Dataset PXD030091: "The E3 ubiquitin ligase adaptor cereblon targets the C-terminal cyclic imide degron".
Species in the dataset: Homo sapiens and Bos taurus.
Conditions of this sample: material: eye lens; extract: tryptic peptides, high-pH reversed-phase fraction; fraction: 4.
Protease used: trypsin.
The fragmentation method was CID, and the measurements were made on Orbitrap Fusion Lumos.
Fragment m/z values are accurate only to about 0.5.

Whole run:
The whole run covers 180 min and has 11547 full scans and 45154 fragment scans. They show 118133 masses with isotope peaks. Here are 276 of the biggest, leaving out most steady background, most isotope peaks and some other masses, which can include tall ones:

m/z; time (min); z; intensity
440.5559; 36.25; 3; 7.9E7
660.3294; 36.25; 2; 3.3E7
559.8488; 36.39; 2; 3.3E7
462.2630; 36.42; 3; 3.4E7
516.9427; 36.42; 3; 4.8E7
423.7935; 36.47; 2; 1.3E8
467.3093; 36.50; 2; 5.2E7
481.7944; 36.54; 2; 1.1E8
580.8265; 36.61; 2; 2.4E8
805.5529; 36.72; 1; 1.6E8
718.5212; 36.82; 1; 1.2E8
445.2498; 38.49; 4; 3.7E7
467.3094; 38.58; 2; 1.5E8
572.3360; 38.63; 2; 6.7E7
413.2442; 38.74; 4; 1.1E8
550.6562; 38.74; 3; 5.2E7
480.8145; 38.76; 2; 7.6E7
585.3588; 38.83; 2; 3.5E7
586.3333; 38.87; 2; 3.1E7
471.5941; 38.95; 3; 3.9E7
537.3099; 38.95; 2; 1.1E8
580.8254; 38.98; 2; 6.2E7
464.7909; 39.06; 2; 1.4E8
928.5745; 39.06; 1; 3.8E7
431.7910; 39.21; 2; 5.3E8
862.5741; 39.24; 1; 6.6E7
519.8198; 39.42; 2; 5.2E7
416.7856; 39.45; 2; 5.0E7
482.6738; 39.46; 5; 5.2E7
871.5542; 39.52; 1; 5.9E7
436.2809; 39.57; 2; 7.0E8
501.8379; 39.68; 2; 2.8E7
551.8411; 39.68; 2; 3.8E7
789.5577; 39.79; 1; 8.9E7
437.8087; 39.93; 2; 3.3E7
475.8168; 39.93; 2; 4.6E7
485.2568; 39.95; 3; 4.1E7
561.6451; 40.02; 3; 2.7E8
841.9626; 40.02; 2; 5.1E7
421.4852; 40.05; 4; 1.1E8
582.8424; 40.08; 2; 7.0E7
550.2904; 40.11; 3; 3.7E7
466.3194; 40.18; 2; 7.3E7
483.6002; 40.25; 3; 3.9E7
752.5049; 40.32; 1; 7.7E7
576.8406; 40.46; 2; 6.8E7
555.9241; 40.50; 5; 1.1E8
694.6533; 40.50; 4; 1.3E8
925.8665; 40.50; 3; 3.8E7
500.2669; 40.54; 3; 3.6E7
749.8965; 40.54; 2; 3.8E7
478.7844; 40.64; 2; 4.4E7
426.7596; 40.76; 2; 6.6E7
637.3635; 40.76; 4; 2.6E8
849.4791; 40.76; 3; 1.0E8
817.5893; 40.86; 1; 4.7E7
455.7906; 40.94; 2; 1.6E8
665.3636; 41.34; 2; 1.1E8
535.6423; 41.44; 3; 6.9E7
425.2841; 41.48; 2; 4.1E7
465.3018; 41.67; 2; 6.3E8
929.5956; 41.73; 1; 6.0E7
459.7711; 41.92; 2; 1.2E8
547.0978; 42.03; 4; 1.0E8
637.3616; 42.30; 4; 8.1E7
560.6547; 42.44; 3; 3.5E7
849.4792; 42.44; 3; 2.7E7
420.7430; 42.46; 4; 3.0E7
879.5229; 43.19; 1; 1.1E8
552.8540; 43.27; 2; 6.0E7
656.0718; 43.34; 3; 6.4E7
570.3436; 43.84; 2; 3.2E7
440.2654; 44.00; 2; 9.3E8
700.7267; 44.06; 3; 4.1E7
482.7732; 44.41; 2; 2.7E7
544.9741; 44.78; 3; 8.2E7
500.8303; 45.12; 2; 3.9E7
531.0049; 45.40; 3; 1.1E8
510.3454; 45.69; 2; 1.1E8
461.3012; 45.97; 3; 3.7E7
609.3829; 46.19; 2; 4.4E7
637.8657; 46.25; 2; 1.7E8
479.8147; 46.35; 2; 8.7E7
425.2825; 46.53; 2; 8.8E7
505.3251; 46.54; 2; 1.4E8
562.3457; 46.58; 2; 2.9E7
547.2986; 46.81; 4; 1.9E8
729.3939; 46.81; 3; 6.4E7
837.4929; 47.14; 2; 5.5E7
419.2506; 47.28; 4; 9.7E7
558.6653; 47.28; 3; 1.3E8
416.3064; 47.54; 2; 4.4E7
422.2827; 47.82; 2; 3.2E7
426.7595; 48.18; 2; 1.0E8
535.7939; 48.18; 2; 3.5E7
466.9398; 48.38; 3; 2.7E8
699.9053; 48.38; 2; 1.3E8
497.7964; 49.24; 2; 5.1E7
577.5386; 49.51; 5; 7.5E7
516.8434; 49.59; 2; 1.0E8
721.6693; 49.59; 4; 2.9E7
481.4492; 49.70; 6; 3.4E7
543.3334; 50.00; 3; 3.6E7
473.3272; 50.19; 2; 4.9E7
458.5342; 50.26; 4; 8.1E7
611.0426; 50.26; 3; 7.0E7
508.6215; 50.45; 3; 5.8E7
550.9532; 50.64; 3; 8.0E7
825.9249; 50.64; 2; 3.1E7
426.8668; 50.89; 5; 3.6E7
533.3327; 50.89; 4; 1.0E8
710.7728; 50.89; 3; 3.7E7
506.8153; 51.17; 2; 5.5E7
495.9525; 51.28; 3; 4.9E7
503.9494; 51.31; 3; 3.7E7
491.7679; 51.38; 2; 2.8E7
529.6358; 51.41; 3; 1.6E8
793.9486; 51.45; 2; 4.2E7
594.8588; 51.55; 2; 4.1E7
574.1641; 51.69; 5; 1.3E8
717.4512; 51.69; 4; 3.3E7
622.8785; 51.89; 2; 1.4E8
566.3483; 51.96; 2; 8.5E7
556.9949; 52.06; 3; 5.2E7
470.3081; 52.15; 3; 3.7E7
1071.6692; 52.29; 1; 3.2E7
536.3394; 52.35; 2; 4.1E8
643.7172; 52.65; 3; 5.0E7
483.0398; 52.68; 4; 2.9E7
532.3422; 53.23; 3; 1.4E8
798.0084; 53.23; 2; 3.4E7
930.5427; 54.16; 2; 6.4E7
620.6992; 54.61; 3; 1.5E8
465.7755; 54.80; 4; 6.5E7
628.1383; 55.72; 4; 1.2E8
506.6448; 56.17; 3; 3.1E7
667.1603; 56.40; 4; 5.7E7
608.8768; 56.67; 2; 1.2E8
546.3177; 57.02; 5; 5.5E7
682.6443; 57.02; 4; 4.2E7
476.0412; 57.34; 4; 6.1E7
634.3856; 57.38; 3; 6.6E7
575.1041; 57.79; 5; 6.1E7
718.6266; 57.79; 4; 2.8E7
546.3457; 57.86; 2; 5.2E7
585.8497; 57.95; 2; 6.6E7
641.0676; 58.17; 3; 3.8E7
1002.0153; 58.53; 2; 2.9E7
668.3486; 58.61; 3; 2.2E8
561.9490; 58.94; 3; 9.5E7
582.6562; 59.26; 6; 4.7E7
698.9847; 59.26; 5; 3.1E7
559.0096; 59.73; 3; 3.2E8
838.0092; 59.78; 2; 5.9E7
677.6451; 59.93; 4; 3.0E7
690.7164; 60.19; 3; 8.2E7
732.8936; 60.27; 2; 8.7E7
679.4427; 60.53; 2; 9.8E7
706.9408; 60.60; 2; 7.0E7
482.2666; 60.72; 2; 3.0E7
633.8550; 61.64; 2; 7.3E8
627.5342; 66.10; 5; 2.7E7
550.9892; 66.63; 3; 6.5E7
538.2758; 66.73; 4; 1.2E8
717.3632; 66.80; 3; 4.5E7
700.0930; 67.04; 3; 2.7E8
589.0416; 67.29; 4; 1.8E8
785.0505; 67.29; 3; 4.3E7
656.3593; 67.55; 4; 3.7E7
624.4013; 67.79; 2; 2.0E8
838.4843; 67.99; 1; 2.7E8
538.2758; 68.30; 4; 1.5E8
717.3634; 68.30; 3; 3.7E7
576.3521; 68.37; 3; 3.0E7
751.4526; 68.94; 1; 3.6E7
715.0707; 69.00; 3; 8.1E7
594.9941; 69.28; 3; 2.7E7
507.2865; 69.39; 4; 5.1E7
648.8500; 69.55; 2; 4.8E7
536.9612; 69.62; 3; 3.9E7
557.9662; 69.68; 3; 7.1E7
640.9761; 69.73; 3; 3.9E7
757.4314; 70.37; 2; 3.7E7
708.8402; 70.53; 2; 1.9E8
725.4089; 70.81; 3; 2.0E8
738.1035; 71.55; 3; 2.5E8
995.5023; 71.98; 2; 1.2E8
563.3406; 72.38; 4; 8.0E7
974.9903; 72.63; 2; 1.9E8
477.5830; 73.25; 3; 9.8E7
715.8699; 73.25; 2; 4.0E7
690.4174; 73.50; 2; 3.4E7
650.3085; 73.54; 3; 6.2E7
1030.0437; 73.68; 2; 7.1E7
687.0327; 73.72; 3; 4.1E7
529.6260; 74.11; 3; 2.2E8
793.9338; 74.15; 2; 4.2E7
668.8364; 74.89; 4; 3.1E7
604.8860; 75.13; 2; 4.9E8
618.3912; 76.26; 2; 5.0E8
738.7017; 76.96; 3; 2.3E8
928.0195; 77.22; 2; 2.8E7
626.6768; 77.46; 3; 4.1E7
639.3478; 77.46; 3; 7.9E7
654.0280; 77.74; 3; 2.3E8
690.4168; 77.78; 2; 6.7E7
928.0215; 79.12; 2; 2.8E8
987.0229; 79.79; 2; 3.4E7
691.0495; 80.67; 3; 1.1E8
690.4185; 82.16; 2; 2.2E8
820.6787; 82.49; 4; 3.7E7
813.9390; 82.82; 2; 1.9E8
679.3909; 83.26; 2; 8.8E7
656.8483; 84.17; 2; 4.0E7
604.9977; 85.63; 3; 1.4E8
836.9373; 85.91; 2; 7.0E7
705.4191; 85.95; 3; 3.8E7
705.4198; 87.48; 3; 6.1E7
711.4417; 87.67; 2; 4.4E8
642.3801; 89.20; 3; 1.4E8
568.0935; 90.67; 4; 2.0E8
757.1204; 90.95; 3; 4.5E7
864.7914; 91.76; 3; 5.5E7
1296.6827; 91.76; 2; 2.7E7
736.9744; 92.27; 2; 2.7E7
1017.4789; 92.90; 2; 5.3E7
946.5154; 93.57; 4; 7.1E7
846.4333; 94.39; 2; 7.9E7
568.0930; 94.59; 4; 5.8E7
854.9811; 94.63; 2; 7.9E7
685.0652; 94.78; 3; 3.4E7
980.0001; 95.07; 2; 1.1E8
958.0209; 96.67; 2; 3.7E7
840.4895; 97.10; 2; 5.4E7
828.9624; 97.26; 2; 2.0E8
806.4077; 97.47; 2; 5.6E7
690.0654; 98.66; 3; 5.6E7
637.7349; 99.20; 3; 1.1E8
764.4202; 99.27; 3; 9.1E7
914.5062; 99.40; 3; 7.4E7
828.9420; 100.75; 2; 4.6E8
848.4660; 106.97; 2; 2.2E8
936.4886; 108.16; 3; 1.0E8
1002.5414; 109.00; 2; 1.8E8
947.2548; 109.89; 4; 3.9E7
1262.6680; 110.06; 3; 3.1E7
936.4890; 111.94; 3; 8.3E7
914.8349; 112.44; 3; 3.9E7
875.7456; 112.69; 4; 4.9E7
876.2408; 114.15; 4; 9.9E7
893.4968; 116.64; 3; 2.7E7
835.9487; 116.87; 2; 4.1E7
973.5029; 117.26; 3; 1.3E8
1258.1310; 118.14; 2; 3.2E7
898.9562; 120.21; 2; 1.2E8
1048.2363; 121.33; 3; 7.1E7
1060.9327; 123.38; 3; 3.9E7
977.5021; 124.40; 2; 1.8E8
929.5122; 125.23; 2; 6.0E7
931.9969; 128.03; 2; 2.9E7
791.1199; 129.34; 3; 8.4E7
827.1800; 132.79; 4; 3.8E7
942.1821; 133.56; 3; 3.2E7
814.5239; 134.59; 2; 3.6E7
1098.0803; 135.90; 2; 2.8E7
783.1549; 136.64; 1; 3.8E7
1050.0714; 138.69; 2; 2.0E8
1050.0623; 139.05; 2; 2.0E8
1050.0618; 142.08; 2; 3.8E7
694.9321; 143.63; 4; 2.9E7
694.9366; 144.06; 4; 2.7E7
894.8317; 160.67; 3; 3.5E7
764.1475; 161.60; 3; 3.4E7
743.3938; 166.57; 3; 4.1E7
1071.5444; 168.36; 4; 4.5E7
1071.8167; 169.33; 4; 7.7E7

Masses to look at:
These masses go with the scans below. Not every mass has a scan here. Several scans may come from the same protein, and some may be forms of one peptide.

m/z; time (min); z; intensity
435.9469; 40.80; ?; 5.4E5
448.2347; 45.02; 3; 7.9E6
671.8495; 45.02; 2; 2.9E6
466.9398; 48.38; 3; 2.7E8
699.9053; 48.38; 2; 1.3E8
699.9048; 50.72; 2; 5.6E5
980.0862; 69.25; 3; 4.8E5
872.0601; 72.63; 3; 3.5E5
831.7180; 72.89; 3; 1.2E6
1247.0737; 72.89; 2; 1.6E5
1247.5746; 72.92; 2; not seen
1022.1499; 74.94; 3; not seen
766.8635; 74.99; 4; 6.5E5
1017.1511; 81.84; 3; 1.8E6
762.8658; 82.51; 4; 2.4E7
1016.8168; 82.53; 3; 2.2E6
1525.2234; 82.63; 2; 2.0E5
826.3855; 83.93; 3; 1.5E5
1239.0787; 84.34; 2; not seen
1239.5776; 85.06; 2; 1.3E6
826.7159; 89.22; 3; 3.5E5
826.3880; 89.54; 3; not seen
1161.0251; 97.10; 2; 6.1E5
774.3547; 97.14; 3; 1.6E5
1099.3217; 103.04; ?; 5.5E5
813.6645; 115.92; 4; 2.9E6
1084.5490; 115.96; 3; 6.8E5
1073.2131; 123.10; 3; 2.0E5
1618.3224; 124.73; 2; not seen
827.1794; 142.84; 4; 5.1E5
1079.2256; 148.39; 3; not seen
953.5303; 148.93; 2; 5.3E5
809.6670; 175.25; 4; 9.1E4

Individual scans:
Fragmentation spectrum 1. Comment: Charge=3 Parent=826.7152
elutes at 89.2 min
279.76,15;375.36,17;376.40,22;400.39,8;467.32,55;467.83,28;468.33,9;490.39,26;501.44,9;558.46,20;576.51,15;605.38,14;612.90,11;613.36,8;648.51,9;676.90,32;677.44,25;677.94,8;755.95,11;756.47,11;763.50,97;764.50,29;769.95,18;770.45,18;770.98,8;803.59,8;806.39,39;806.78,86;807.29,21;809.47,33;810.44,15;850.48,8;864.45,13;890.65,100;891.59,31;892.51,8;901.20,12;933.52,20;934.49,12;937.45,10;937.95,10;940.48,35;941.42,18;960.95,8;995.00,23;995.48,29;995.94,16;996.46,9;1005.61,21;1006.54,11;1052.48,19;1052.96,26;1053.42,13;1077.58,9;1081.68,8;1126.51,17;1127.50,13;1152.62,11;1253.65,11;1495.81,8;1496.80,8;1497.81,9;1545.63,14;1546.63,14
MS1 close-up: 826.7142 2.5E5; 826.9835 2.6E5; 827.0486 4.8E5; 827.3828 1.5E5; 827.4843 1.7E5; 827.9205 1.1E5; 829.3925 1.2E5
Peak annotations: y(3) = 375.36, y(4) = 490.39, y(5) = 605.38, y(7) = 809.47, y(8) = 940.48, y(9) = 1126.51, y(12) = 1545.63, y(15)++ = 960.95, b(3) = 558.46, b(3)++ = 279.76, b(6) = 933.52, b(6)++ = 467.32, b(8)++ = 612.90, b(9)++ = 676.90, b(10)++ = 769.95, b(13)++ = 937.45, b(14)++ = 995.00, b(15)++ = 1052.48, b(17)++ = 1152.62, y(7) isotope = 810.44, b(6) isotope = 934.49, y(8) isotope = 941.42, y(9) isotope = 1127.50, y(12) isotope = 1546.63
Match: (+229.16)-RGDYPDYQQWMGFN(+0.98)DSIR 98%
Source protein: Gamma-crystallin B (CRYGB, P02526) (or a close relative)

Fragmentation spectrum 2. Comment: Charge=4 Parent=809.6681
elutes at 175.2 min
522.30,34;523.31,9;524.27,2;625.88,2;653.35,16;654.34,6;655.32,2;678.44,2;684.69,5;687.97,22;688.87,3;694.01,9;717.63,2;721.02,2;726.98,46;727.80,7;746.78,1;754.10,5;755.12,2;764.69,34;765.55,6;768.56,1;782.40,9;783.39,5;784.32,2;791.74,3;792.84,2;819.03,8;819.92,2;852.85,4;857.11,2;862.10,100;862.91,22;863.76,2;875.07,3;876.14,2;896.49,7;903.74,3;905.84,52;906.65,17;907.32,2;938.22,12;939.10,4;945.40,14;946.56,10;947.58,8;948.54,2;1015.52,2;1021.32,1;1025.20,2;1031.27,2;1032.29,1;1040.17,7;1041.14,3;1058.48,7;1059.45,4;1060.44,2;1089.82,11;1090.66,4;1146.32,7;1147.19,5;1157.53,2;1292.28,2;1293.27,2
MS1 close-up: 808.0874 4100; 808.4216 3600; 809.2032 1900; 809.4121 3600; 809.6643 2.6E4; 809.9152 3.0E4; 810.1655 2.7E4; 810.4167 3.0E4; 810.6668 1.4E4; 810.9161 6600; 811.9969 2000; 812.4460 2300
Peak annotations: y(4) = 522.30, y(5) = 653.35, y(6) = 782.40, y(7) = 945.40, y(8) = 1058.48, b(11)++ = 754.10, b(13)++ = 875.07, b(14)++ = 903.74, b(16)++ = 1040.17, b(16)+++ = 694.01, b(17)++ = 1089.82, b(17)+++ = 726.98, b(18)++ = 1146.32, b(18)+++ = 764.69, b(19)+++ = 819.03, b(20)++ = 1292.28, b(20)+++ = 862.10, b(21)+++ = 905.84, b(15)-H2O++ or b(22)+++ = 938.22, y(4) isotope = 523.31, y(5) isotope = 654.34, y(6) isotope = 783.39, y(7) isotope = 946.56, y(8) isotope = 1059.45
Match: (+229.16)-FHLTEVHSLNVLEGSWVLYEMPSYR 99%
Source protein: Gamma-crystallin B (CRYGB, P02526)

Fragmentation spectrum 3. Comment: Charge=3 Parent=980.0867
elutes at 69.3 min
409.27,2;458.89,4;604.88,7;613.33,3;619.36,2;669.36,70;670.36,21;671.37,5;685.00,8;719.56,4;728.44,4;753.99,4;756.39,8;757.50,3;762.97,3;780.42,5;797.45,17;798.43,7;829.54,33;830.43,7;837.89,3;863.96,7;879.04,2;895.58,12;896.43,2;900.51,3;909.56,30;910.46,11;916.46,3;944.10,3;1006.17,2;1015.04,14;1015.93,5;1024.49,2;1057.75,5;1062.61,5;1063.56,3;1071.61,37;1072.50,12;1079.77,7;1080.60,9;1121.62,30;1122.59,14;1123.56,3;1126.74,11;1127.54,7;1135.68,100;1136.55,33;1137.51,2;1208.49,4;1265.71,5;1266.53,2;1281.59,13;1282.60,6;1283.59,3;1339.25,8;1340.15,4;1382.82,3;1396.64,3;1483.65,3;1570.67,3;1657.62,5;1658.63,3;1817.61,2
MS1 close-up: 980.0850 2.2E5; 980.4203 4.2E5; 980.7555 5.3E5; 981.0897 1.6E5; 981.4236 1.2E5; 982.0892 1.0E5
Peak annotations: y(3) = 409.27, y(5) = 669.36, y(6) = 797.45, y(7) = 910.46, y(8) = 1024.49, y(9) = 1121.62, y(10) = 1281.59, y(11) = 1396.64, y(12) = 1483.65, y(13) = 1570.67, b(4) = 619.36, b(5) = 756.39, b(6) = 916.46, b(6)++ = 458.89, b(8) = 1208.49, b(8)++ = 604.88, b(9)++ = 685.00, b(12) = 1657.62, b(12)++ = 829.54, b(13) = 1817.61, b(13)++ = 909.56, b(15)++ = 1015.04, b(16)++ = 1071.61, b(17)++ = 1135.68, b(19)++ = 1265.71, b(20)++ = 1339.25, b(21)++ = 1382.82, y(6)-NH3 = 780.42, b(11)-H2O++ = 762.97, b(13)-H2O++ = 900.51, b(17)-H2O++ = 1126.74, y(5) isotope = 670.36, b(5) isotope = 757.50, y(6) isotope = 798.43, y(9) isotope = 1122.59, y(10) isotope = 1282.60, b(12) isotope = 1658.63
Match: (+229.16)-GFQGHC(+57.02)YEC(+57.02)SSDC(+57.02)PNLQPYFSR 99%
Source protein: Gamma-crystallin B (CRYGB, P02526)

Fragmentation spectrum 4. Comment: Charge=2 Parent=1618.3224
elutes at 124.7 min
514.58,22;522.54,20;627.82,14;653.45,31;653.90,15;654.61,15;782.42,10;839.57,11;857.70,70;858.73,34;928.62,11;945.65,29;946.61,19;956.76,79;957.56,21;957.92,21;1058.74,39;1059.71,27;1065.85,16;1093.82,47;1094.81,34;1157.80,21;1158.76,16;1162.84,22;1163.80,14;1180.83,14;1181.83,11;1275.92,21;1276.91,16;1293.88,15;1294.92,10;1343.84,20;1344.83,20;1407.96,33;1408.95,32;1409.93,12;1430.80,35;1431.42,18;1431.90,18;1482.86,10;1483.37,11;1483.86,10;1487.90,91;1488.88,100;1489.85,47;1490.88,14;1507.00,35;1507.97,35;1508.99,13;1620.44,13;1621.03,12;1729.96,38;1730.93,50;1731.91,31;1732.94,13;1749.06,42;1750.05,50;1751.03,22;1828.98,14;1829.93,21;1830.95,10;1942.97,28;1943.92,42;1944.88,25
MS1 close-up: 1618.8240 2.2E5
Same neutral mass as scan 2, at another charge, but 50 min earlier. Recurring here: that scan's y(4), y(5), y(6), y(7) and y(8).
Peak annotations: y(4) = 522.54, y(5) = 653.45, y(6) = 782.42, y(7) = 945.65, y(8) = 1058.74, y(9) = 1157.80, y(10) = 1343.84, y(11) = 1430.80, y(12) = 1487.90, y(14) = 1729.96, y(15) = 1828.98, b(2) = 514.58, b(5) = 857.70, b(6) = 956.76, b(7) = 1093.82, b(8) = 1180.83, b(9) = 1293.88, b(10) = 1407.96, b(11) = 1507.00, b(13) = 1749.06, y(7)-NH3 = 928.62, b(5)-H2O = 839.57, b(8)-H2O = 1162.84, b(9)-H2O = 1275.92, a(7) = 1065.85, b(5) isotope = 858.73, y(7) isotope = 946.61, b(6) isotope = 957.56, y(8) isotope = 1059.71, b(7) isotope = 1094.81, y(9) isotope = 1158.76, b(8)-H2O isotope = 1163.80, b(8) isotope = 1181.83, b(9)-H2O isotope = 1276.91, b(9) isotope = 1294.92, y(10) isotope = 1344.83, b(10) isotope = 1408.95, b(11) isotope = 1507.97, y(14) isotope = 1730.93, b(13) isotope = 1750.05
Match: (+229.16)-FHLTEVHSLNVLEGSWVLYEMPSYR 99%
Source protein: Gamma-crystallin B (CRYGB, P02526)

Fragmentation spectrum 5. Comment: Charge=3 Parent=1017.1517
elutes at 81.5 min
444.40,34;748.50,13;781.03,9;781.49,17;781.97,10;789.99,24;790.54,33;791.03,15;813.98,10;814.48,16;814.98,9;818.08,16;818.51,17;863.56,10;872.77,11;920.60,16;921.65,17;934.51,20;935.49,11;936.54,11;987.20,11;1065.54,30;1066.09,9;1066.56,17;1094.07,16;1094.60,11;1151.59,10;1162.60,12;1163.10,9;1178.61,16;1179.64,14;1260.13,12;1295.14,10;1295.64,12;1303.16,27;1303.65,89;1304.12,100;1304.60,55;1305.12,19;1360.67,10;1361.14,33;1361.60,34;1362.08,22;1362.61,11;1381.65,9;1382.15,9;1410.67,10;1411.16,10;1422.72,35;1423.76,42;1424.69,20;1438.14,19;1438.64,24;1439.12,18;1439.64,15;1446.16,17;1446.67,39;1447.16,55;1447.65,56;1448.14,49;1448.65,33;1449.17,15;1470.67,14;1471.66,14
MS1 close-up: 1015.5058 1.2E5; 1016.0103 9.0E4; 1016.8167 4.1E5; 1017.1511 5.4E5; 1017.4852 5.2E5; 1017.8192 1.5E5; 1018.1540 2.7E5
Peak annotations: y(6) = 863.56, y(7) = 920.60, y(11) = 1423.76, y(12)++ = 790.54, y(17)++ = 1151.59, y(19)++ = 1260.13, y(20)++ = 1303.65, y(21)++ = 1361.14, b(2) = 444.40, b(5) = 748.50, b(6) = 934.51, b(8) = 1178.61, b(10) = 1470.67, b(11)++ = 813.98, b(16)++ = 1094.07, b(17)++ = 1162.60, b(19)+++ = 872.77, b(20)++ = 1381.65, b(20)+++ = 921.65, b(21)++ = 1438.64, b(7) or b(15)++ = 1065.54, b(6) isotope = 935.49, b(8) isotope = 1179.64, y(11) isotope = 1424.69, b(10) isotope = 1471.66
Match: (+229.16)-VDSGC(+57.02)WMLYERPNYQ(+0.98)GHQYFLR 70%; alternatively (+229.16)-VDSGC(+57.02)WMLYERPN(+0.98)YQGHQYFLR 10%
Positional isomers that this scan does not fully resolve.
Source protein: Gamma-crystallin B (CRYGB, P02526) (or a close relative), if the peptide is right

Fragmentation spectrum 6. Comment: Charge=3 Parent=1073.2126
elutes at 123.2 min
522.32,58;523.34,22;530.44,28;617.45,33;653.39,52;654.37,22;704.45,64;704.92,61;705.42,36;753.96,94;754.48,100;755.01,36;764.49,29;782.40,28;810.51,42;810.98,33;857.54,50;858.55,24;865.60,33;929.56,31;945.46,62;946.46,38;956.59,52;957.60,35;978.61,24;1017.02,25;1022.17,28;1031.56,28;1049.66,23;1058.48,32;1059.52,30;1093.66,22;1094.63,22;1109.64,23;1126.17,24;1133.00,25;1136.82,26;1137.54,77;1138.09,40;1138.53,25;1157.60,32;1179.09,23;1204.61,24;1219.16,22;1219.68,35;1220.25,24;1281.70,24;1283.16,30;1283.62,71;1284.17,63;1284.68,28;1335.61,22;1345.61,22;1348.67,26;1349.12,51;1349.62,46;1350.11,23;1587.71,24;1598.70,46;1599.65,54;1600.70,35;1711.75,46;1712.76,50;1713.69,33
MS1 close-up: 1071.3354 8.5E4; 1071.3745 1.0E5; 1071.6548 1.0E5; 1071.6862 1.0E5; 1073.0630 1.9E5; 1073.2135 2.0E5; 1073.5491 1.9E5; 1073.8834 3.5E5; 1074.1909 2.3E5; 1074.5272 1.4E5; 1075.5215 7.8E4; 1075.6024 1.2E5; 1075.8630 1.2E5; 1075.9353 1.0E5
Compared with scan 4, this peptide measures about 18.01 Da lighter. The peaks in common include scan 4's b(6), b(7), y(4), y(5), y(6), y(7), y(8) and y(9). Moved by the same mass: scan 4's y(14) to 1711.75.
Peak annotations: y(4) = 522.32, y(5) = 653.39, y(6) = 782.40, y(7) = 945.46, y(8) = 1058.48, y(9) = 1157.60, y(13) = 1598.70, y(14) = 1711.75, b(5) = 857.54, b(6) = 956.59, b(7) = 1093.66, b(10)++ = 704.45, b(11)++ = 753.96, b(12)++ = 810.51, b(18)++ = 1137.54, b(20)++ = 1283.62, b(21)++ = 1349.12, b(16)-H2O++ = 1022.17, y(4) isotope = 523.34, y(5) isotope = 654.37, b(5) isotope = 858.55, y(7) isotope = 946.46, b(6) isotope = 957.60, y(13) isotope = 1599.65, y(14) isotope = 1712.76
Match: (+229.16)-FHLTEVHSLNVLE(-18.01)GSWVLYEMPSYR 75%; alternatively (+229.16)-FHLTEVHSLNVLEGS(-18.01)WVLYEMPSYR 10%
Positional isomers that this scan does not fully resolve.
Source protein: Gamma-crystallin B (CRYGB, P02526)

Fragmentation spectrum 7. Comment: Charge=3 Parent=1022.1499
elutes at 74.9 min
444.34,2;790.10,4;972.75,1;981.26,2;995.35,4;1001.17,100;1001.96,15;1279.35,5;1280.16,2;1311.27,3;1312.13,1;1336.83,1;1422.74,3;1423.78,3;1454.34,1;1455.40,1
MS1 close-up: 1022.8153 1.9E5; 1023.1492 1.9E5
Peak annotations: y(11) = 1422.74, y(12)++ = 790.10, y(20)++ = 1311.27, b(2) = 444.34, y(11) isotope = 1423.78
Match: (+229.16)-VDSGC(+57.02)WM(+15.99)LYERPNYQGHQYFLR 60%
Source protein: Gamma-crystallin B (CRYGB, P02526) (or a close relative), if the peptide is right

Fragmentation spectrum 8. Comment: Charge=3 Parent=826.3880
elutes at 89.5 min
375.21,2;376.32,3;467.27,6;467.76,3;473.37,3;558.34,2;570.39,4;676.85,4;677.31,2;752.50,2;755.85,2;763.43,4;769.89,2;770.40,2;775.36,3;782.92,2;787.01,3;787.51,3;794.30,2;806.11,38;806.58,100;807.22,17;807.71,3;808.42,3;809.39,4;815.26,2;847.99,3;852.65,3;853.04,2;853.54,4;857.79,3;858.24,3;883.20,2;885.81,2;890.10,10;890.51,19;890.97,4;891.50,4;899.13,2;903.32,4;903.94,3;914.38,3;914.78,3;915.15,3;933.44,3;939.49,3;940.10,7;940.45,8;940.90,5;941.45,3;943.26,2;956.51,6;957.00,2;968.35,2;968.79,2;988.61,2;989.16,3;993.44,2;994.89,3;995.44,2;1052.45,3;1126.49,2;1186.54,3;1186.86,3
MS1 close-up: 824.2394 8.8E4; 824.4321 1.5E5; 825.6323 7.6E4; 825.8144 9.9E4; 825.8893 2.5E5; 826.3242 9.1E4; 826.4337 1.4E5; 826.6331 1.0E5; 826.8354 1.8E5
Against scan 1, the neutral mass is about 0.98 Da lighter. The peaks in common include that scan's b(3), b(6), b(9)++, b(10)++ and y(3).
Peak annotations: y(3) = 375.21, y(8) = 939.49, b(3) = 558.34, b(6) = 933.44, b(9)++ = 676.85, b(10)++ = 769.89
Match: (+229.16)-RGDYPDYQQWMGFNDSIR 90%
Source protein: Gamma-crystallin B (CRYGB, P02526) (or a close relative)

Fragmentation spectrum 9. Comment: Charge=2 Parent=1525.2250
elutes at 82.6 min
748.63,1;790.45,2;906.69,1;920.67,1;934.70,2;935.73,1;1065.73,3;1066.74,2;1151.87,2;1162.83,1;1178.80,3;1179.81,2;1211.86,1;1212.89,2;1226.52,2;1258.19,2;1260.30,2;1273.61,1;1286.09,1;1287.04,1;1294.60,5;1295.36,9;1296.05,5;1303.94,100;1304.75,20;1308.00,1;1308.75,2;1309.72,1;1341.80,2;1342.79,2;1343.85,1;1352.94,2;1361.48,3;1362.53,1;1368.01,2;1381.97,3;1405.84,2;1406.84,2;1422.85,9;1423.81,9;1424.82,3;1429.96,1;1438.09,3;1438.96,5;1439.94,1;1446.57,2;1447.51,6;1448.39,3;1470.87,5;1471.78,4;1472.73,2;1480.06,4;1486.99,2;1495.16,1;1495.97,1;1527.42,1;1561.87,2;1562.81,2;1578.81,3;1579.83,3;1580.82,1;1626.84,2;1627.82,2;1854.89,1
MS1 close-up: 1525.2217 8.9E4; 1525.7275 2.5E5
Peak annotations: y(11) = 1423.81, y(12) = 1579.83, y(12)++ = 790.45, y(20)++ = 1303.94, y(21)++ = 1361.48, b(6) = 934.70, b(7) = 1065.73, b(8) = 1178.80, b(10) = 1470.87, b(20)++ = 1381.97, y(10)-H2O = 1308.75, y(11)-H2O = 1405.84, b(6) isotope = 935.73, b(7) isotope = 1066.74, b(8) isotope = 1179.81, y(11) isotope = 1424.82, b(10) isotope = 1471.78, y(12) isotope = 1580.82
Match: (+229.16)-VDSGC(+57.02)WMLYERPN(+0.98)YQGHQYFLR 45%; alternatively (+229.16)-VDSGC(+57.02)WMLYERPNYQ(+0.98)GHQYFLR 30%; alternatively (+229.16)-VDSGC(+57.02)WMLYERPNYQGHQ(+0.98)YFLR 5%; alternatively (+229.16)-VDSGC(+57.02)WMLYERPNYQGHQYFLR picked at isotope +1 5%
Deamidation and a 13C precursor both add about 1 Da.
Source protein: Gamma-crystallin B (CRYGB, P02526) (or a close relative)

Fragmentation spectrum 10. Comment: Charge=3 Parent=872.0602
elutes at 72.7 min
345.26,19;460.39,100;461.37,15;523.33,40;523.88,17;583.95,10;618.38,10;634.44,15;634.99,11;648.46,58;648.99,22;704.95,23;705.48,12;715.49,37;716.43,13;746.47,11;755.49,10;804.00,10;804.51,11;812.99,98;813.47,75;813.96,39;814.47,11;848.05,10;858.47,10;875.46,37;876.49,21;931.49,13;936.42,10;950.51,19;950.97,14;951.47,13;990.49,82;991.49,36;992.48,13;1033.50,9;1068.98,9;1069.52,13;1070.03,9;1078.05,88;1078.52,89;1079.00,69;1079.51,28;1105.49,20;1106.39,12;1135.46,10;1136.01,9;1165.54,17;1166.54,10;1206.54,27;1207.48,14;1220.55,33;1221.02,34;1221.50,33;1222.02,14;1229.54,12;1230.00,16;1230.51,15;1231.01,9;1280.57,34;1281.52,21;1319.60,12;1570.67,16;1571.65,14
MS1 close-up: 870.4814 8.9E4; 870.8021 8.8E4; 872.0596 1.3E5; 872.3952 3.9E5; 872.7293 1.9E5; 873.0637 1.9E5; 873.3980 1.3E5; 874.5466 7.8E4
Peak annotations: y(5) = 618.38, y(6) = 715.49, y(7) = 875.46, y(8) = 990.49, y(9) = 1105.49, y(10) = 1206.54, y(11) = 1319.60, y(18)++ = 1078.05, y(19)++ = 1135.46, b(1) = 345.26, b(2) = 460.39, b(8)++ = 583.95, b(9)++ = 648.46, b(10)++ = 704.95, b(11)++ = 755.49, b(12)++ = 812.99, b(14)++ = 950.51, b(19)++ = 1221.02, y(7)-NH3 = 858.47, y(18)-H2O++ = 1068.98, b(6)-NH3 = 931.49, b(12)-H2O++ = 804.00, b(16)-H2O++ = 1033.50, b(4)-NH3 or b(11)-H2O++ = 746.47, b(2) isotope = 461.37, y(6) isotope = 716.43, y(7) isotope = 876.49, y(8) isotope = 991.49, y(9) isotope = 1106.39, y(10) isotope = 1207.48
Match: (+229.16)-DDFRGQMSEITDDC(+57.02)PSLQDR 99%
Source protein: Gamma-crystallin B (CRYGB, P02526) (or a close relative)

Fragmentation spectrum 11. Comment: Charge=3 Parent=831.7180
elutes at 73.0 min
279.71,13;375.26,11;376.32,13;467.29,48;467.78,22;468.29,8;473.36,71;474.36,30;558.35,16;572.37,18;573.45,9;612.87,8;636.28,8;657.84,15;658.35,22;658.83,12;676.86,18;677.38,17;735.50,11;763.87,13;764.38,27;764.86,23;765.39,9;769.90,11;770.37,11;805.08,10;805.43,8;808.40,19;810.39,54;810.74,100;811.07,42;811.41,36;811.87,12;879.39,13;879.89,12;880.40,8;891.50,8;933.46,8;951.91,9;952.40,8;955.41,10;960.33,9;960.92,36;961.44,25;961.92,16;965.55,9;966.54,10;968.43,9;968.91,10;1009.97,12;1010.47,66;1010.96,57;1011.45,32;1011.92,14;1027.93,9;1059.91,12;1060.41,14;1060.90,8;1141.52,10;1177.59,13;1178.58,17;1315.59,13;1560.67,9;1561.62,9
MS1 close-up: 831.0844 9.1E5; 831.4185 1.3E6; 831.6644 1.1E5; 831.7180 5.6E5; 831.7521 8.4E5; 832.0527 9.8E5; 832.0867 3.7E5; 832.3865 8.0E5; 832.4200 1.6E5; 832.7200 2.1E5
Relative to scan 8, the neutral mass is about 15.99 Da heavier. The peaks in common include scan 8's b(3), b(6), b(9)++, b(10)++ and y(3). Shifted by that mass: scan 8's y(8) to 955.41.
Peak annotations: y(3) = 375.26, y(6)++ = 376.32, y(7) = 808.40, y(8) = 955.41, y(9) = 1141.52, y(12) = 1560.67, y(15)++ = 968.91, b(3) = 558.35, b(3)++ = 279.71, b(6) = 933.46, b(6)++ = 467.29, b(8)++ = 612.87, b(9)++ = 676.86, b(10)++ = 769.90, b(15)++ = 1060.41, y(12) isotope = 1561.62
Match: (+229.16)-RGDYPDYQQWM(+15.99)GFNDSIR 90%
Source protein: Gamma-crystallin B (CRYGB, P02526) (or a close relative)

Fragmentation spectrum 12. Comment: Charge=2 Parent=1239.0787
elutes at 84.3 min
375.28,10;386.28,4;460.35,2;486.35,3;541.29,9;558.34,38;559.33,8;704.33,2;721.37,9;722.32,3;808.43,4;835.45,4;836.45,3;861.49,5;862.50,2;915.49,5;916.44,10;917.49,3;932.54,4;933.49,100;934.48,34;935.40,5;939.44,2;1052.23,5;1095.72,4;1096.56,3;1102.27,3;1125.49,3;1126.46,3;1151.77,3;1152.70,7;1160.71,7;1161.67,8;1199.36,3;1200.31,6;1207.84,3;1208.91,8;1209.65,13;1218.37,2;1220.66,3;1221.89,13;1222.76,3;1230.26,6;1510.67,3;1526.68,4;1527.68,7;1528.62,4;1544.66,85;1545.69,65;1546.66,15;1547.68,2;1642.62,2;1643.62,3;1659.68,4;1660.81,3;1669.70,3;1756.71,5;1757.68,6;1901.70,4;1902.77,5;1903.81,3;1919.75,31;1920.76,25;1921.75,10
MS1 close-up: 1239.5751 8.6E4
Same neutral mass as scan 8, in a different charge state, but 5 min earlier. The peaks in common include that scan's b(3), b(6), y(3) and y(8).
Peak annotations: y(3) = 375.28, y(7) = 808.43, y(8) = 939.44, y(9) = 1125.49, y(12) = 1544.66, y(13) = 1659.68, y(14) = 1756.71, y(15) = 1919.75, b(1) = 386.28, b(3) = 558.34, b(4) = 721.37, b(6) = 933.49, b(7) = 1096.56, b(11) = 1669.70, y(12)-H2O = 1526.68, y(12)-NH3 = 1527.68, y(13)-NH3 = 1642.62, y(15)-NH3 = 1902.77, b(3)-NH3 = 541.29, b(4)-NH3 = 704.33, b(6)-H2O = 915.49, b(6)-NH3 = 916.44, a(10) = 1510.67, prec-H2O++ = 1230.26, b(3) isotope = 559.33, b(4) isotope = 722.32, b(6)-NH3 isotope = 917.49, b(6) isotope = 934.48, y(12)-NH3 isotope = 1528.62, y(12) isotope = 1545.69, y(13)-NH3 isotope = 1643.62, y(13) isotope = 1660.81, y(14) isotope = 1757.68, y(15)-NH3 isotope = 1903.81, y(15) isotope = 1920.76
Match: (+229.16)-RGDYPDYQQWMGFNDSIR 99%
Source protein: Gamma-crystallin B (CRYGB, P02526) (or a close relative)

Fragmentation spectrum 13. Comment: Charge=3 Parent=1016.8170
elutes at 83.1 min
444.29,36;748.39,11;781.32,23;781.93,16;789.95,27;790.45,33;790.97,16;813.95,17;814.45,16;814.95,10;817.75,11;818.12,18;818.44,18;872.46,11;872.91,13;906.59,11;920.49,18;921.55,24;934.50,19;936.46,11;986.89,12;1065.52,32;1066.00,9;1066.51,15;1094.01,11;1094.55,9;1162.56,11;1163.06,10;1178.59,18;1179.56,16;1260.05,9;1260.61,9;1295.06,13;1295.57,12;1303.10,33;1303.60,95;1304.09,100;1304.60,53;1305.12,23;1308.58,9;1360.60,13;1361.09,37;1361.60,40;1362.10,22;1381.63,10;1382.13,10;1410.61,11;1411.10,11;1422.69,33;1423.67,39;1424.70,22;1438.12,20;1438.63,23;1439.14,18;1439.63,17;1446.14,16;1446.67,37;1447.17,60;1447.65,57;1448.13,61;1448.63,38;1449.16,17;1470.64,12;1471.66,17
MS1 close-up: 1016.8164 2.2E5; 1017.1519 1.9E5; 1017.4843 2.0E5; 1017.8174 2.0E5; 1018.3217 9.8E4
Peak annotations: y(7) = 920.49, y(11) = 1422.69, y(12)++ = 789.95, y(19)++ = 1260.05, y(20)++ = 1303.10, y(21)++ = 1361.09, b(2) = 444.29, b(5) = 748.39, b(6) = 934.50, b(7) = 1065.52, b(8) = 1178.59, b(10) = 1470.64, b(11)++ = 813.95, b(21)++ = 1438.12, y(10)-NH3 = 1308.58, b(8) isotope = 1179.56
Match: (+229.16)-VDSGC(+57.02)WMLYERPNYQGHQYFLR 99%
Source protein: Gamma-crystallin B (CRYGB, P02526) (or a close relative)

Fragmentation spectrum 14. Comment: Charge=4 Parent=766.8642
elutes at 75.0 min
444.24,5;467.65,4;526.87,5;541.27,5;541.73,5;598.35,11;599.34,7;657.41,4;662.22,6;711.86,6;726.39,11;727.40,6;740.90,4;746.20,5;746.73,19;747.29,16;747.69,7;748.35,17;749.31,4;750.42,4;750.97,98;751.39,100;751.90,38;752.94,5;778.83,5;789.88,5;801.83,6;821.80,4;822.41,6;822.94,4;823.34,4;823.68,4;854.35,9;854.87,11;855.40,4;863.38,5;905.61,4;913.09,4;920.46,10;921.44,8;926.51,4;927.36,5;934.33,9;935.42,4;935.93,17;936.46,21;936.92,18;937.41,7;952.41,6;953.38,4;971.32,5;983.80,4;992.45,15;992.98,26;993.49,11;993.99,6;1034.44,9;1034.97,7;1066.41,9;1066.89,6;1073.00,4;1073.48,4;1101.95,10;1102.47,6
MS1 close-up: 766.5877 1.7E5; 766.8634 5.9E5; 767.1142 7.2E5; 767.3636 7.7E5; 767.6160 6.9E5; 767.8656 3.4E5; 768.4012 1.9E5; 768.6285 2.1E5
Compared with scan 13, the neutral mass is about 16.00 Da heavier. Shared peaks include scan 13's b(2), b(5), b(6), y(7) and y(12)++.
Peak annotations: y(4) = 598.35, y(5) = 726.39, y(6) = 863.38, y(7) = 920.46, y(11)++ = 711.86, y(12)++ = 789.88, y(13)++ = 854.87, y(14)++ = 935.93, y(15)++ = 992.98, y(16)++ = 1066.41, b(2) = 444.24, b(5) = 748.35, b(6) = 934.33, b(15)++ = 1073.00, b(16)++ = 1101.95, y(5) isotope = 727.40, b(5) isotope = 749.31, b(6) isotope = 935.42
Match: (+229.16)-VDSGC(+57.02)WM(+15.99)LYERPNYQGHQYFLR 99%
Source protein: Gamma-crystallin B (CRYGB, P02526) (or a close relative)

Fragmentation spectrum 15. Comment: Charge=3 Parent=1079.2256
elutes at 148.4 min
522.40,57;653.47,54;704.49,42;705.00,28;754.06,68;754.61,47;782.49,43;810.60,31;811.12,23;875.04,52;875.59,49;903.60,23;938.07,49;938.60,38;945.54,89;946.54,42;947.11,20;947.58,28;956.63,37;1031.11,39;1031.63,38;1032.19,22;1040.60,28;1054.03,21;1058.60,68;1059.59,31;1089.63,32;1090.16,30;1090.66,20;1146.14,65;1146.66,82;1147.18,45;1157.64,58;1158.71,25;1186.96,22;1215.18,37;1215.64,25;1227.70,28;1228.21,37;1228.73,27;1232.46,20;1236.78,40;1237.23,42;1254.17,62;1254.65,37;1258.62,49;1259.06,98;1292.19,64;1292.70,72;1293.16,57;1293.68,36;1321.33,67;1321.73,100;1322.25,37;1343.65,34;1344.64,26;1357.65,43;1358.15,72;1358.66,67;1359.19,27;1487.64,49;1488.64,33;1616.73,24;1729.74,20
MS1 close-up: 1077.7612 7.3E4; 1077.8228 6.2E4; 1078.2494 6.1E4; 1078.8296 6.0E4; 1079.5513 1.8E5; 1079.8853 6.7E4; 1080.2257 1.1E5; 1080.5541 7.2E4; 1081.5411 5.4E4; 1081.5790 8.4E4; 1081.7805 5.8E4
The same neutral mass as scan 2, at another charge, but 27 min earlier. The peaks in common include scan 2's b(17)++, b(18)++, b(20)++, y(4), y(5), y(6), y(7) and y(8).
Peak annotations: y(4) = 522.40, y(5) = 653.47, y(6) = 782.49, y(7) = 945.54, y(8) = 1058.60, y(9) = 1157.64, y(10) = 1343.65, y(13) = 1616.73, y(21)++ = 1254.65, b(6) = 956.63, b(10)++ = 704.49, b(11)++ = 754.06, b(12)++ = 810.60, b(13)++ = 875.04, b(14)++ = 903.60, b(15)++ = 947.11, b(17)++ = 1089.63, b(18)++ = 1146.14, b(19)++ = 1227.70, b(20)++ = 1292.19, b(21)++ = 1358.15, b(22)+++ or b(15)-H2O++ = 938.07, y(7) isotope = 946.54, y(8) isotope = 1059.59, y(9) isotope = 1158.71, y(10) isotope = 1344.64
Match: (+229.16)-FHLTEVHSLNVLEGSWVLYEMPSYR 90%
Source protein: Gamma-crystallin B (CRYGB, P02526)

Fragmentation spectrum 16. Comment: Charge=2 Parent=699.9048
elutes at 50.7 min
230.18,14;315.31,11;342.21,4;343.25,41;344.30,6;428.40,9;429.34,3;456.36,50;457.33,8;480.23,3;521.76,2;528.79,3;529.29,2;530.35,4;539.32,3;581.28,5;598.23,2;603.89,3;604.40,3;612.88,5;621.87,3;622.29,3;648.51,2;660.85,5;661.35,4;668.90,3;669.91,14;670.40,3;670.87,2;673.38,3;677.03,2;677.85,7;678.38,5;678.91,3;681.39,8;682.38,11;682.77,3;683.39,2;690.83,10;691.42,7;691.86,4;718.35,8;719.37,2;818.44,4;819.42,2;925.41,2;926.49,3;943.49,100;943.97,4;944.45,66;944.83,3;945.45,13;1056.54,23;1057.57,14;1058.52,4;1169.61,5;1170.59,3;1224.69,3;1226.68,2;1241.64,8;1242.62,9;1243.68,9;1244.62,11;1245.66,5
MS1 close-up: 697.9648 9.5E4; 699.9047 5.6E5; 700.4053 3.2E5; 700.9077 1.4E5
Peak annotations: y(4) = 480.23, y(5) = 581.28, y(6) = 718.35, y(8) = 943.49, y(9) = 1056.54, y(9)++ = 528.79, b(1) = 343.25, b(2) = 456.36, b(4) = 681.39, b(5) = 818.44, b(9) = 1224.69, y(8)-H2O = 925.41, y(8)-NH3 = 926.49, a(1) = 315.31, a(2) = 428.40, prec-H2O++ = 690.83, b(2) isotope = 457.33, y(6) isotope = 719.37, b(5) isotope = 819.42, y(9) isotope = 1057.57
Match: (+229.16)-LIPQHTGTFR 99%
Source protein: Gamma-crystallin B (CRYGB, P02526) (or a close relative)

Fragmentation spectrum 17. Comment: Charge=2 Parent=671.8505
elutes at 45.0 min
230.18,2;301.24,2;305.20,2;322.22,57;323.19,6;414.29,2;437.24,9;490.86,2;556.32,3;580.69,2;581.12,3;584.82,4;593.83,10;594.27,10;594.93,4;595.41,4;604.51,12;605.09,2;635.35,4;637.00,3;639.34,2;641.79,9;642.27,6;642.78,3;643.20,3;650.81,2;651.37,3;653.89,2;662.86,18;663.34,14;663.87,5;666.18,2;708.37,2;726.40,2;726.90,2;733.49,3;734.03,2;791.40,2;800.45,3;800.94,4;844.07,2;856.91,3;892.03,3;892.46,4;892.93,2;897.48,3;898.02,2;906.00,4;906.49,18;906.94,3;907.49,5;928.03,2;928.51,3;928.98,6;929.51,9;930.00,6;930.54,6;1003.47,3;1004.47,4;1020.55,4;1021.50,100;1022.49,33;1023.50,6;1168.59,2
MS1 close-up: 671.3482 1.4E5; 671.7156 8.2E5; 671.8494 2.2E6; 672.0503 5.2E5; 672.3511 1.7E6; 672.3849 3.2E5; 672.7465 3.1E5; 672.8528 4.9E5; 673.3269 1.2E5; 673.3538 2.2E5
Peak annotations: y(2) = 322.22, y(3) = 437.24, y(5) = 708.37, b(3) = 635.35, b(4) = 791.40, b(5) = 906.49, b(6) = 1021.50, b(7) = 1168.59, y(2)-NH3 = 305.20, b(6)-H2O = 1003.47, b(6)-NH3 = 1004.47, prec-H2O++ = 662.86, b(6) isotope = 1022.49
Match: (+229.16)-IYERDDFR 95%
Source protein: Gamma-crystallin B (CRYGB, P02526) (or a close relative)

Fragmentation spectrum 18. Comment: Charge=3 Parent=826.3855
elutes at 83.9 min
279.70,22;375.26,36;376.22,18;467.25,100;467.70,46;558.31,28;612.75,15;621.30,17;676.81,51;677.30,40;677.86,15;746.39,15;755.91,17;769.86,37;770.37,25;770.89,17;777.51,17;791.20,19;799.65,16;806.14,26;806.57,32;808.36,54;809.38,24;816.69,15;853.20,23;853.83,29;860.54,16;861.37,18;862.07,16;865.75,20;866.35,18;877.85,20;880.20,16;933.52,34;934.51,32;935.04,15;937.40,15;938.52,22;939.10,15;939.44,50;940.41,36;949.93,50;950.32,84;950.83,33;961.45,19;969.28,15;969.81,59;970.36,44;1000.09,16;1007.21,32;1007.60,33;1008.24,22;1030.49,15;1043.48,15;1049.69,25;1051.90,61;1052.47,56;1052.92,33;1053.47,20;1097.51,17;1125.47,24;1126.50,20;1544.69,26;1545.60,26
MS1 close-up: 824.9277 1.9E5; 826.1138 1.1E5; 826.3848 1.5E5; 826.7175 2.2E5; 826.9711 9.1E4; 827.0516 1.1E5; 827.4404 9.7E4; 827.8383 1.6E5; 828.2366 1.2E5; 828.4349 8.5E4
Same precursor as scan 8, but 6 min earlier. Shared peaks include that scan's b(3), b(6), b(9)++, b(10)++, y(3) and y(8).
Peak annotations: y(3) = 375.26, y(7) = 808.36, y(8) = 939.44, y(9) = 1125.47, y(12) = 1544.69, b(3) = 558.31, b(3)++ = 279.70, b(6) = 933.52, b(6)++ = 467.25, b(8)++ = 612.75, b(9)++ = 676.81, b(10)++ = 769.86, b(13)++ = 937.40, b(15)++ = 1051.90, y(7) isotope = 809.38, y(8) isotope = 940.41, y(9) isotope = 1126.50, y(12) isotope = 1545.60
Match: (+229.16)-RGDYPDYQQWMGFNDSIR 99%
Source protein: Gamma-crystallin B (CRYGB, P02526) (or a close relative)

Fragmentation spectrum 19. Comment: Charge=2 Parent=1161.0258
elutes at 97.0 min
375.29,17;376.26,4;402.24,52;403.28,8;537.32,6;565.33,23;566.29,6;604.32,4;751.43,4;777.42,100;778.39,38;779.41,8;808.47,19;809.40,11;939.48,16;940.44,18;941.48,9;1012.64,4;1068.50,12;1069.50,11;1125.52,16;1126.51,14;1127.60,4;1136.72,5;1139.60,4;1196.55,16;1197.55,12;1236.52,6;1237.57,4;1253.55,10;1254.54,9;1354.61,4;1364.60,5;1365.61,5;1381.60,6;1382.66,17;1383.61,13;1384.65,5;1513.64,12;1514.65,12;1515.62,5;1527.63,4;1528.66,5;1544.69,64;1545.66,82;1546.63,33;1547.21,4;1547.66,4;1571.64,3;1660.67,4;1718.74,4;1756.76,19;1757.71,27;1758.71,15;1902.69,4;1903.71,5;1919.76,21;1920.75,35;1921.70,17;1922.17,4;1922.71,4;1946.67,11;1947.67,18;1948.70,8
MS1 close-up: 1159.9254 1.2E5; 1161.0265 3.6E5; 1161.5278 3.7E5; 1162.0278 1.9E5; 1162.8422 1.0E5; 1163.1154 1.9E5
Relative to scan 18, this peptide measures about 156.10 Da lighter. Recurring here: scan 18's y(3), y(7), y(8), y(9) and y(12). Moved by the same mass: that scan's b(3) to 402.24 (b(2) here), b(6) to 777.42 (b(5) here).
Peak annotations: y(3) = 375.29, y(5) = 604.32, y(6) = 751.43, y(7) = 808.47, y(8) = 939.48, y(9) = 1125.52, y(10) = 1253.55, y(11) = 1381.60, y(12) = 1544.69, y(14) = 1756.76, y(15) = 1919.76, b(2) = 402.24, b(3) = 565.33, b(5) = 777.42, b(6) = 940.44, b(7) = 1068.50, b(8) = 1196.55, b(9) = 1382.66, b(10) = 1513.64, y(10)-NH3 = 1236.52, y(12)-NH3 = 1527.63, b(9)-NH3 = 1365.61, a(3) = 537.32, a(9) = 1354.61, y(3) isotope = 376.26, b(2) isotope = 403.28, b(3) isotope = 566.29, b(5) isotope = 778.39, y(7) isotope = 809.40, b(6) isotope = 941.48, y(9) isotope = 1126.51, b(8) isotope = 1197.55, y(10)-NH3 isotope = 1237.57, y(10) isotope = 1254.54, b(9) isotope = 1383.61, b(10) isotope = 1514.65, y(12)-NH3 isotope = 1528.66
Match: (+229.16)-GDYPDYQQWMGFNDSIR 99%
Source protein: Gamma-crystallin B (CRYGB, P02526) (or a close relative)

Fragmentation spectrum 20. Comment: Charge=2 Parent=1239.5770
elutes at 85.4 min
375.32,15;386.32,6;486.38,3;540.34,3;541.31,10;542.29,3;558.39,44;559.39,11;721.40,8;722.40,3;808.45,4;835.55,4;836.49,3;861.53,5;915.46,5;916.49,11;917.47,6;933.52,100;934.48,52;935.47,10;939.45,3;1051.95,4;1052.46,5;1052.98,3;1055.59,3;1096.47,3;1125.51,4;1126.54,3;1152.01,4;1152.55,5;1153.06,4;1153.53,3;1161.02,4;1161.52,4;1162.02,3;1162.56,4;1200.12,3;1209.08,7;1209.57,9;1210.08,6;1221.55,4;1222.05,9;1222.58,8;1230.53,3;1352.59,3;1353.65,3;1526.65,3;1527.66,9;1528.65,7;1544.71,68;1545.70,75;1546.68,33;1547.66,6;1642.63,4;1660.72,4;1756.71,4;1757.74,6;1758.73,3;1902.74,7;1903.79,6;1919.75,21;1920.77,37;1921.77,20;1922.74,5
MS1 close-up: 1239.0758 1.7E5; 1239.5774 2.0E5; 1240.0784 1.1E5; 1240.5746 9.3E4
Peak annotations: y(3) = 375.32, y(7) = 808.45, y(8) = 939.45, y(9) = 1125.51, y(12) = 1544.71, y(14) = 1756.71, y(15) = 1919.75, b(1) = 386.32, b(3) = 558.39, b(4) = 721.40, b(6) = 933.52, b(7) = 1096.47, b(9) = 1352.59, b(15)++ = 1051.95, b(17)++ = 1152.01, y(12)-H2O = 1526.65, y(12)-NH3 = 1527.66, y(13)-NH3 = 1642.63, b(3)-H2O = 540.34, b(3)-NH3 = 541.31, b(6)-H2O = 915.46, b(6)-NH3 = 916.49, b(3)-NH3 isotope = 542.29, b(3) isotope = 559.39, b(4) isotope = 722.40, b(6)-NH3 isotope = 917.47, b(6) isotope = 934.48, y(9) isotope = 1126.54, b(9) isotope = 1353.65, y(12)-NH3 isotope = 1528.65, y(12) isotope = 1545.70
Match: (+229.16)-RGDYPDYQQWMGFNDSIR picked at isotope +1 95%
Source protein: Gamma-crystallin B (CRYGB, P02526) (or a close relative)

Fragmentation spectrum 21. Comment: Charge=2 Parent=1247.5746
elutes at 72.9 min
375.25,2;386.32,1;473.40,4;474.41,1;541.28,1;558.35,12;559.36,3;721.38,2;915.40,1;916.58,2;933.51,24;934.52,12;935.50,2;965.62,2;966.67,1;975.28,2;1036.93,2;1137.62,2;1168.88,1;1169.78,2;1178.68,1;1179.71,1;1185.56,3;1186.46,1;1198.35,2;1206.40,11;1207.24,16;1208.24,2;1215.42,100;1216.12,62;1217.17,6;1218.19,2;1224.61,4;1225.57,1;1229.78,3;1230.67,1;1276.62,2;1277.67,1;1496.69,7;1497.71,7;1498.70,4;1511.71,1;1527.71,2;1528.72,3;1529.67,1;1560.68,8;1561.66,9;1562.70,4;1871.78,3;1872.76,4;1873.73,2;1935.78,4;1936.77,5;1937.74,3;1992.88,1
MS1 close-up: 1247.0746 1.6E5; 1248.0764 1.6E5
Peak annotations: y(3) = 375.25, y(12) = 1560.68, y(15) = 1935.78, b(1) = 386.32, b(3) = 558.35, b(4) = 721.38, b(6) = 933.51, b(8) = 1224.61, y(4)-NH3 = 473.40, b(3)-NH3 = 541.28, b(8)-H2O = 1206.40, b(13)-H2O = 1871.78, b(13)-NH3 = 1872.76, y(4)-NH3 isotope = 474.41, b(3) isotope = 559.36, b(6) isotope = 934.52, b(8) isotope = 1225.57, y(12) isotope = 1561.66, b(13)-NH3 isotope = 1873.73
Match: (+229.16)-RGDYPDYQQWM(+15.99)GFNDSIR picked at isotope +1 80%
Source protein: Gamma-crystallin B (CRYGB, P02526) (or a close relative), if the peptide is right

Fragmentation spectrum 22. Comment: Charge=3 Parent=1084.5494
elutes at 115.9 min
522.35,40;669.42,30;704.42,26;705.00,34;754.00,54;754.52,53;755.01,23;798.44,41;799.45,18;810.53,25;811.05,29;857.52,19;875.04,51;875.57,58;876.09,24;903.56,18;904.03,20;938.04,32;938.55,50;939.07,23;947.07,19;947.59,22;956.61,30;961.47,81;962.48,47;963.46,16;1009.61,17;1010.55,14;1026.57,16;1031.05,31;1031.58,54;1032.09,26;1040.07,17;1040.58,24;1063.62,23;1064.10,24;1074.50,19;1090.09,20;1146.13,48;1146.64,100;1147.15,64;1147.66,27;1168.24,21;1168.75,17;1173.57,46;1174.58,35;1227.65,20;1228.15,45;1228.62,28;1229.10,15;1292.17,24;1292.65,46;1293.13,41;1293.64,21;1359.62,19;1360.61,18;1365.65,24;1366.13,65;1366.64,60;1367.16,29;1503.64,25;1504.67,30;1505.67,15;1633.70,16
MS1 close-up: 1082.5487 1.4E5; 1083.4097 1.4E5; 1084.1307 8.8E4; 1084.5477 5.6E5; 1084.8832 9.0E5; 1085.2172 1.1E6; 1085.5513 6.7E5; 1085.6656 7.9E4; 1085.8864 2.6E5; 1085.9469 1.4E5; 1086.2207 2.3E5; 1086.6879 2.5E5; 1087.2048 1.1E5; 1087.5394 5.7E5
Relative to scan 15, the neutral mass is about 15.97 Da heavier. The peaks in common include that scan's b(12)++, b(13)++, b(14)++, b(15)++, b(18)++, b(19)++, b(20)++ and y(4). Shifted by that mass, divided by the ion's charge: scan 15's b(21)++ to 1366.13, y(5) to 669.42, y(6) to 798.44, y(7) to 961.47, y(8) to 1074.50.
Peak annotations: y(4) = 522.35, y(5) = 669.42, y(6) = 798.44, y(7) = 961.47, y(8) = 1074.50, y(9) = 1173.57, y(10) = 1359.62, y(12) = 1503.64, b(5) = 857.52, b(6) = 956.61, b(10)++ = 704.42, b(11)++ = 754.00, b(12)++ = 810.53, b(13)++ = 875.04, b(14)++ = 903.56, b(15)++ = 947.07, b(16)++ = 1040.07, b(18)++ = 1146.13, b(19)++ = 1228.15, b(20)++ = 1292.65, b(21)++ = 1366.13, b(15)-H2O++ = 938.04, y(6) isotope = 799.45, y(7) isotope = 962.48, y(9) isotope = 1174.58, y(10) isotope = 1360.61
Match: (+229.16)-FHLTEVHSLNVLEGSWVLYEM(+15.99)PSYR 99%
Source protein: Gamma-crystallin B (CRYGB, P02526)

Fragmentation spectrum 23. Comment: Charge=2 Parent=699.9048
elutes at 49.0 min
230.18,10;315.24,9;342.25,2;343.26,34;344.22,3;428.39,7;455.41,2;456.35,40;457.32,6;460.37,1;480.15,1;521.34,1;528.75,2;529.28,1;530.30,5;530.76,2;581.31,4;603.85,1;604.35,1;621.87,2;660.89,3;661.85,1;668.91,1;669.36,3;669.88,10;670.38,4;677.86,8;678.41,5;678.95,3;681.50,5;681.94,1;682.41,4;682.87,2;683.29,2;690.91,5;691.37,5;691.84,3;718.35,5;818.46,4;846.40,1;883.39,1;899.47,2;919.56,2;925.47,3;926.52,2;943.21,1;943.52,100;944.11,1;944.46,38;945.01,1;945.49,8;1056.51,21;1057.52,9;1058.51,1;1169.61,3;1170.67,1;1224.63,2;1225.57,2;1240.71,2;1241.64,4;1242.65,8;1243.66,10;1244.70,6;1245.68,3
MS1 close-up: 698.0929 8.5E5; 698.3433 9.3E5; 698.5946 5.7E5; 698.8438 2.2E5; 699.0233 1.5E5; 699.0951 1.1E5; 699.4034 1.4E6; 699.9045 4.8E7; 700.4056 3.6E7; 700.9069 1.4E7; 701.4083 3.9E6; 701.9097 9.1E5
The same precursor as scan 16, but 2 min earlier. The peaks in common include that scan's b(2), b(4), b(5), y(5), y(6), y(8), y(9) and y(9)++.
Peak annotations: y(5) = 581.31, y(6) = 718.35, y(8) = 943.52, y(9) = 1056.51, y(9)++ = 528.75, b(1) = 343.26, b(2) = 456.35, b(4) = 681.50, b(5) = 818.46, b(6) = 919.56, y(8)-H2O = 925.47, a(1) = 315.24, a(2) = 428.39, prec-H2O++ = 690.91, b(2) isotope = 457.32, y(9) isotope = 1057.52
Match: (+229.16)-LIPQHTGTFR 99%
Source protein: Gamma-crystallin B (CRYGB, P02526) (or a close relative)

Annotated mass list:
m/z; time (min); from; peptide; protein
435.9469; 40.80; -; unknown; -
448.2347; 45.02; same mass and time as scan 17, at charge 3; (+229.16)-IYERDDFR; CRYGB (or a close relative)
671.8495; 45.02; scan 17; (+229.16)-IYERDDFR; CRYGB (or a close relative)
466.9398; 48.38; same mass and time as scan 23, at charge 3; (+229.16)-LIPQHTGTFR; CRYGB (or a close relative)
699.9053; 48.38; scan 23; (+229.16)-LIPQHTGTFR; CRYGB (or a close relative)
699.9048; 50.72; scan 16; (+229.16)-LIPQHTGTFR; CRYGB (or a close relative)
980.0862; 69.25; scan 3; (+229.16)-GFQGHC(+57.02)YEC(+57.02)SSDC(+57.02)PNLQPYFSR; CRYGB
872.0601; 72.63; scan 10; (+229.16)-DDFRGQMSEITDDC(+57.02)PSLQDR; CRYGB (or a close relative)
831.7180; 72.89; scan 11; (+229.16)-RGDYPDYQQWM(+15.99)GFNDSIR; CRYGB (or a close relative)
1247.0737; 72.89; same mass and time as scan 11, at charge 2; (+229.16)-RGDYPDYQQWM(+15.99)GFNDSIR; CRYGB (or a close relative)
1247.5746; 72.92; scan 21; (+229.16)-RGDYPDYQQWM(+15.99)GFNDSIR picked at isotope +1 (uncertain); CRYGB (or a close relative), if the peptide is right
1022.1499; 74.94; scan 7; (+229.16)-VDSGC(+57.02)WM(+15.99)LYERPNYQGHQYFLR (uncertain); CRYGB (or a close relative), if the peptide is right
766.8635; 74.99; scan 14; (+229.16)-VDSGC(+57.02)WM(+15.99)LYERPNYQGHQYFLR; CRYGB (or a close relative)
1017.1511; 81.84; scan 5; (+229.16)-VDSGC(+57.02)WMLYERPNYQ(+0.98)GHQYFLR (uncertain); CRYGB (or a close relative), if the peptide is right
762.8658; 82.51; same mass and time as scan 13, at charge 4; (+229.16)-VDSGC(+57.02)WMLYERPNYQGHQYFLR; CRYGB (or a close relative)
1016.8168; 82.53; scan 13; (+229.16)-VDSGC(+57.02)WMLYERPNYQGHQYFLR; CRYGB (or a close relative)
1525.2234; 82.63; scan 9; (+229.16)-VDSGC(+57.02)WMLYERPN(+0.98)YQGHQYFLR (uncertain); CRYGB (or a close relative)
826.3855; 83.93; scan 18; (+229.16)-RGDYPDYQQWMGFNDSIR; CRYGB (or a close relative)
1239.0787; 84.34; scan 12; (+229.16)-RGDYPDYQQWMGFNDSIR; CRYGB (or a close relative)
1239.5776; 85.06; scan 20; (+229.16)-RGDYPDYQQWMGFNDSIR picked at isotope +1; CRYGB (or a close relative)
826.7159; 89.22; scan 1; (+229.16)-RGDYPDYQQWMGFN(+0.98)DSIR; CRYGB (or a close relative)
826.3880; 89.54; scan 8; (+229.16)-RGDYPDYQQWMGFNDSIR; CRYGB (or a close relative)
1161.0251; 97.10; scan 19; (+229.16)-GDYPDYQQWMGFNDSIR; CRYGB (or a close relative)
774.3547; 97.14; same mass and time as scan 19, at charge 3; (+229.16)-GDYPDYQQWMGFNDSIR; CRYGB (or a close relative)
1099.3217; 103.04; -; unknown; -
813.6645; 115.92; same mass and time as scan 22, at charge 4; (+229.16)-FHLTEVHSLNVLEGSWVLYEM(+15.99)PSYR; CRYGB
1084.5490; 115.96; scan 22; (+229.16)-FHLTEVHSLNVLEGSWVLYEM(+15.99)PSYR; CRYGB
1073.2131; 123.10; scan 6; (+229.16)-FHLTEVHSLNVLE(-18.01)GSWVLYEMPSYR (site uncertain); CRYGB
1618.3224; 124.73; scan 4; (+229.16)-FHLTEVHSLNVLEGSWVLYEMPSYR; CRYGB
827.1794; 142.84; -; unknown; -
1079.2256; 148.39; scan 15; (+229.16)-FHLTEVHSLNVLEGSWVLYEMPSYR; CRYGB
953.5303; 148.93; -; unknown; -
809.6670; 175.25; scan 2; (+229.16)-FHLTEVHSLNVLEGSWVLYEMPSYR; CRYGB

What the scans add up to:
- Scans 1, 2, 3, 4, 6, 8, 9, 10, 11, 12, 13, 14, 15, 16, 17, 18, 19, 20, 22 and 23: 8 peptides of Gamma-crystallin B (CRYGB, P02526). These scans cover residues 11-32, 38-77, 81-90 and 93-141 of its 175 residues. 6 of the peptides could also come from a close relative. Scans 5, 7 and 21 may belong here too.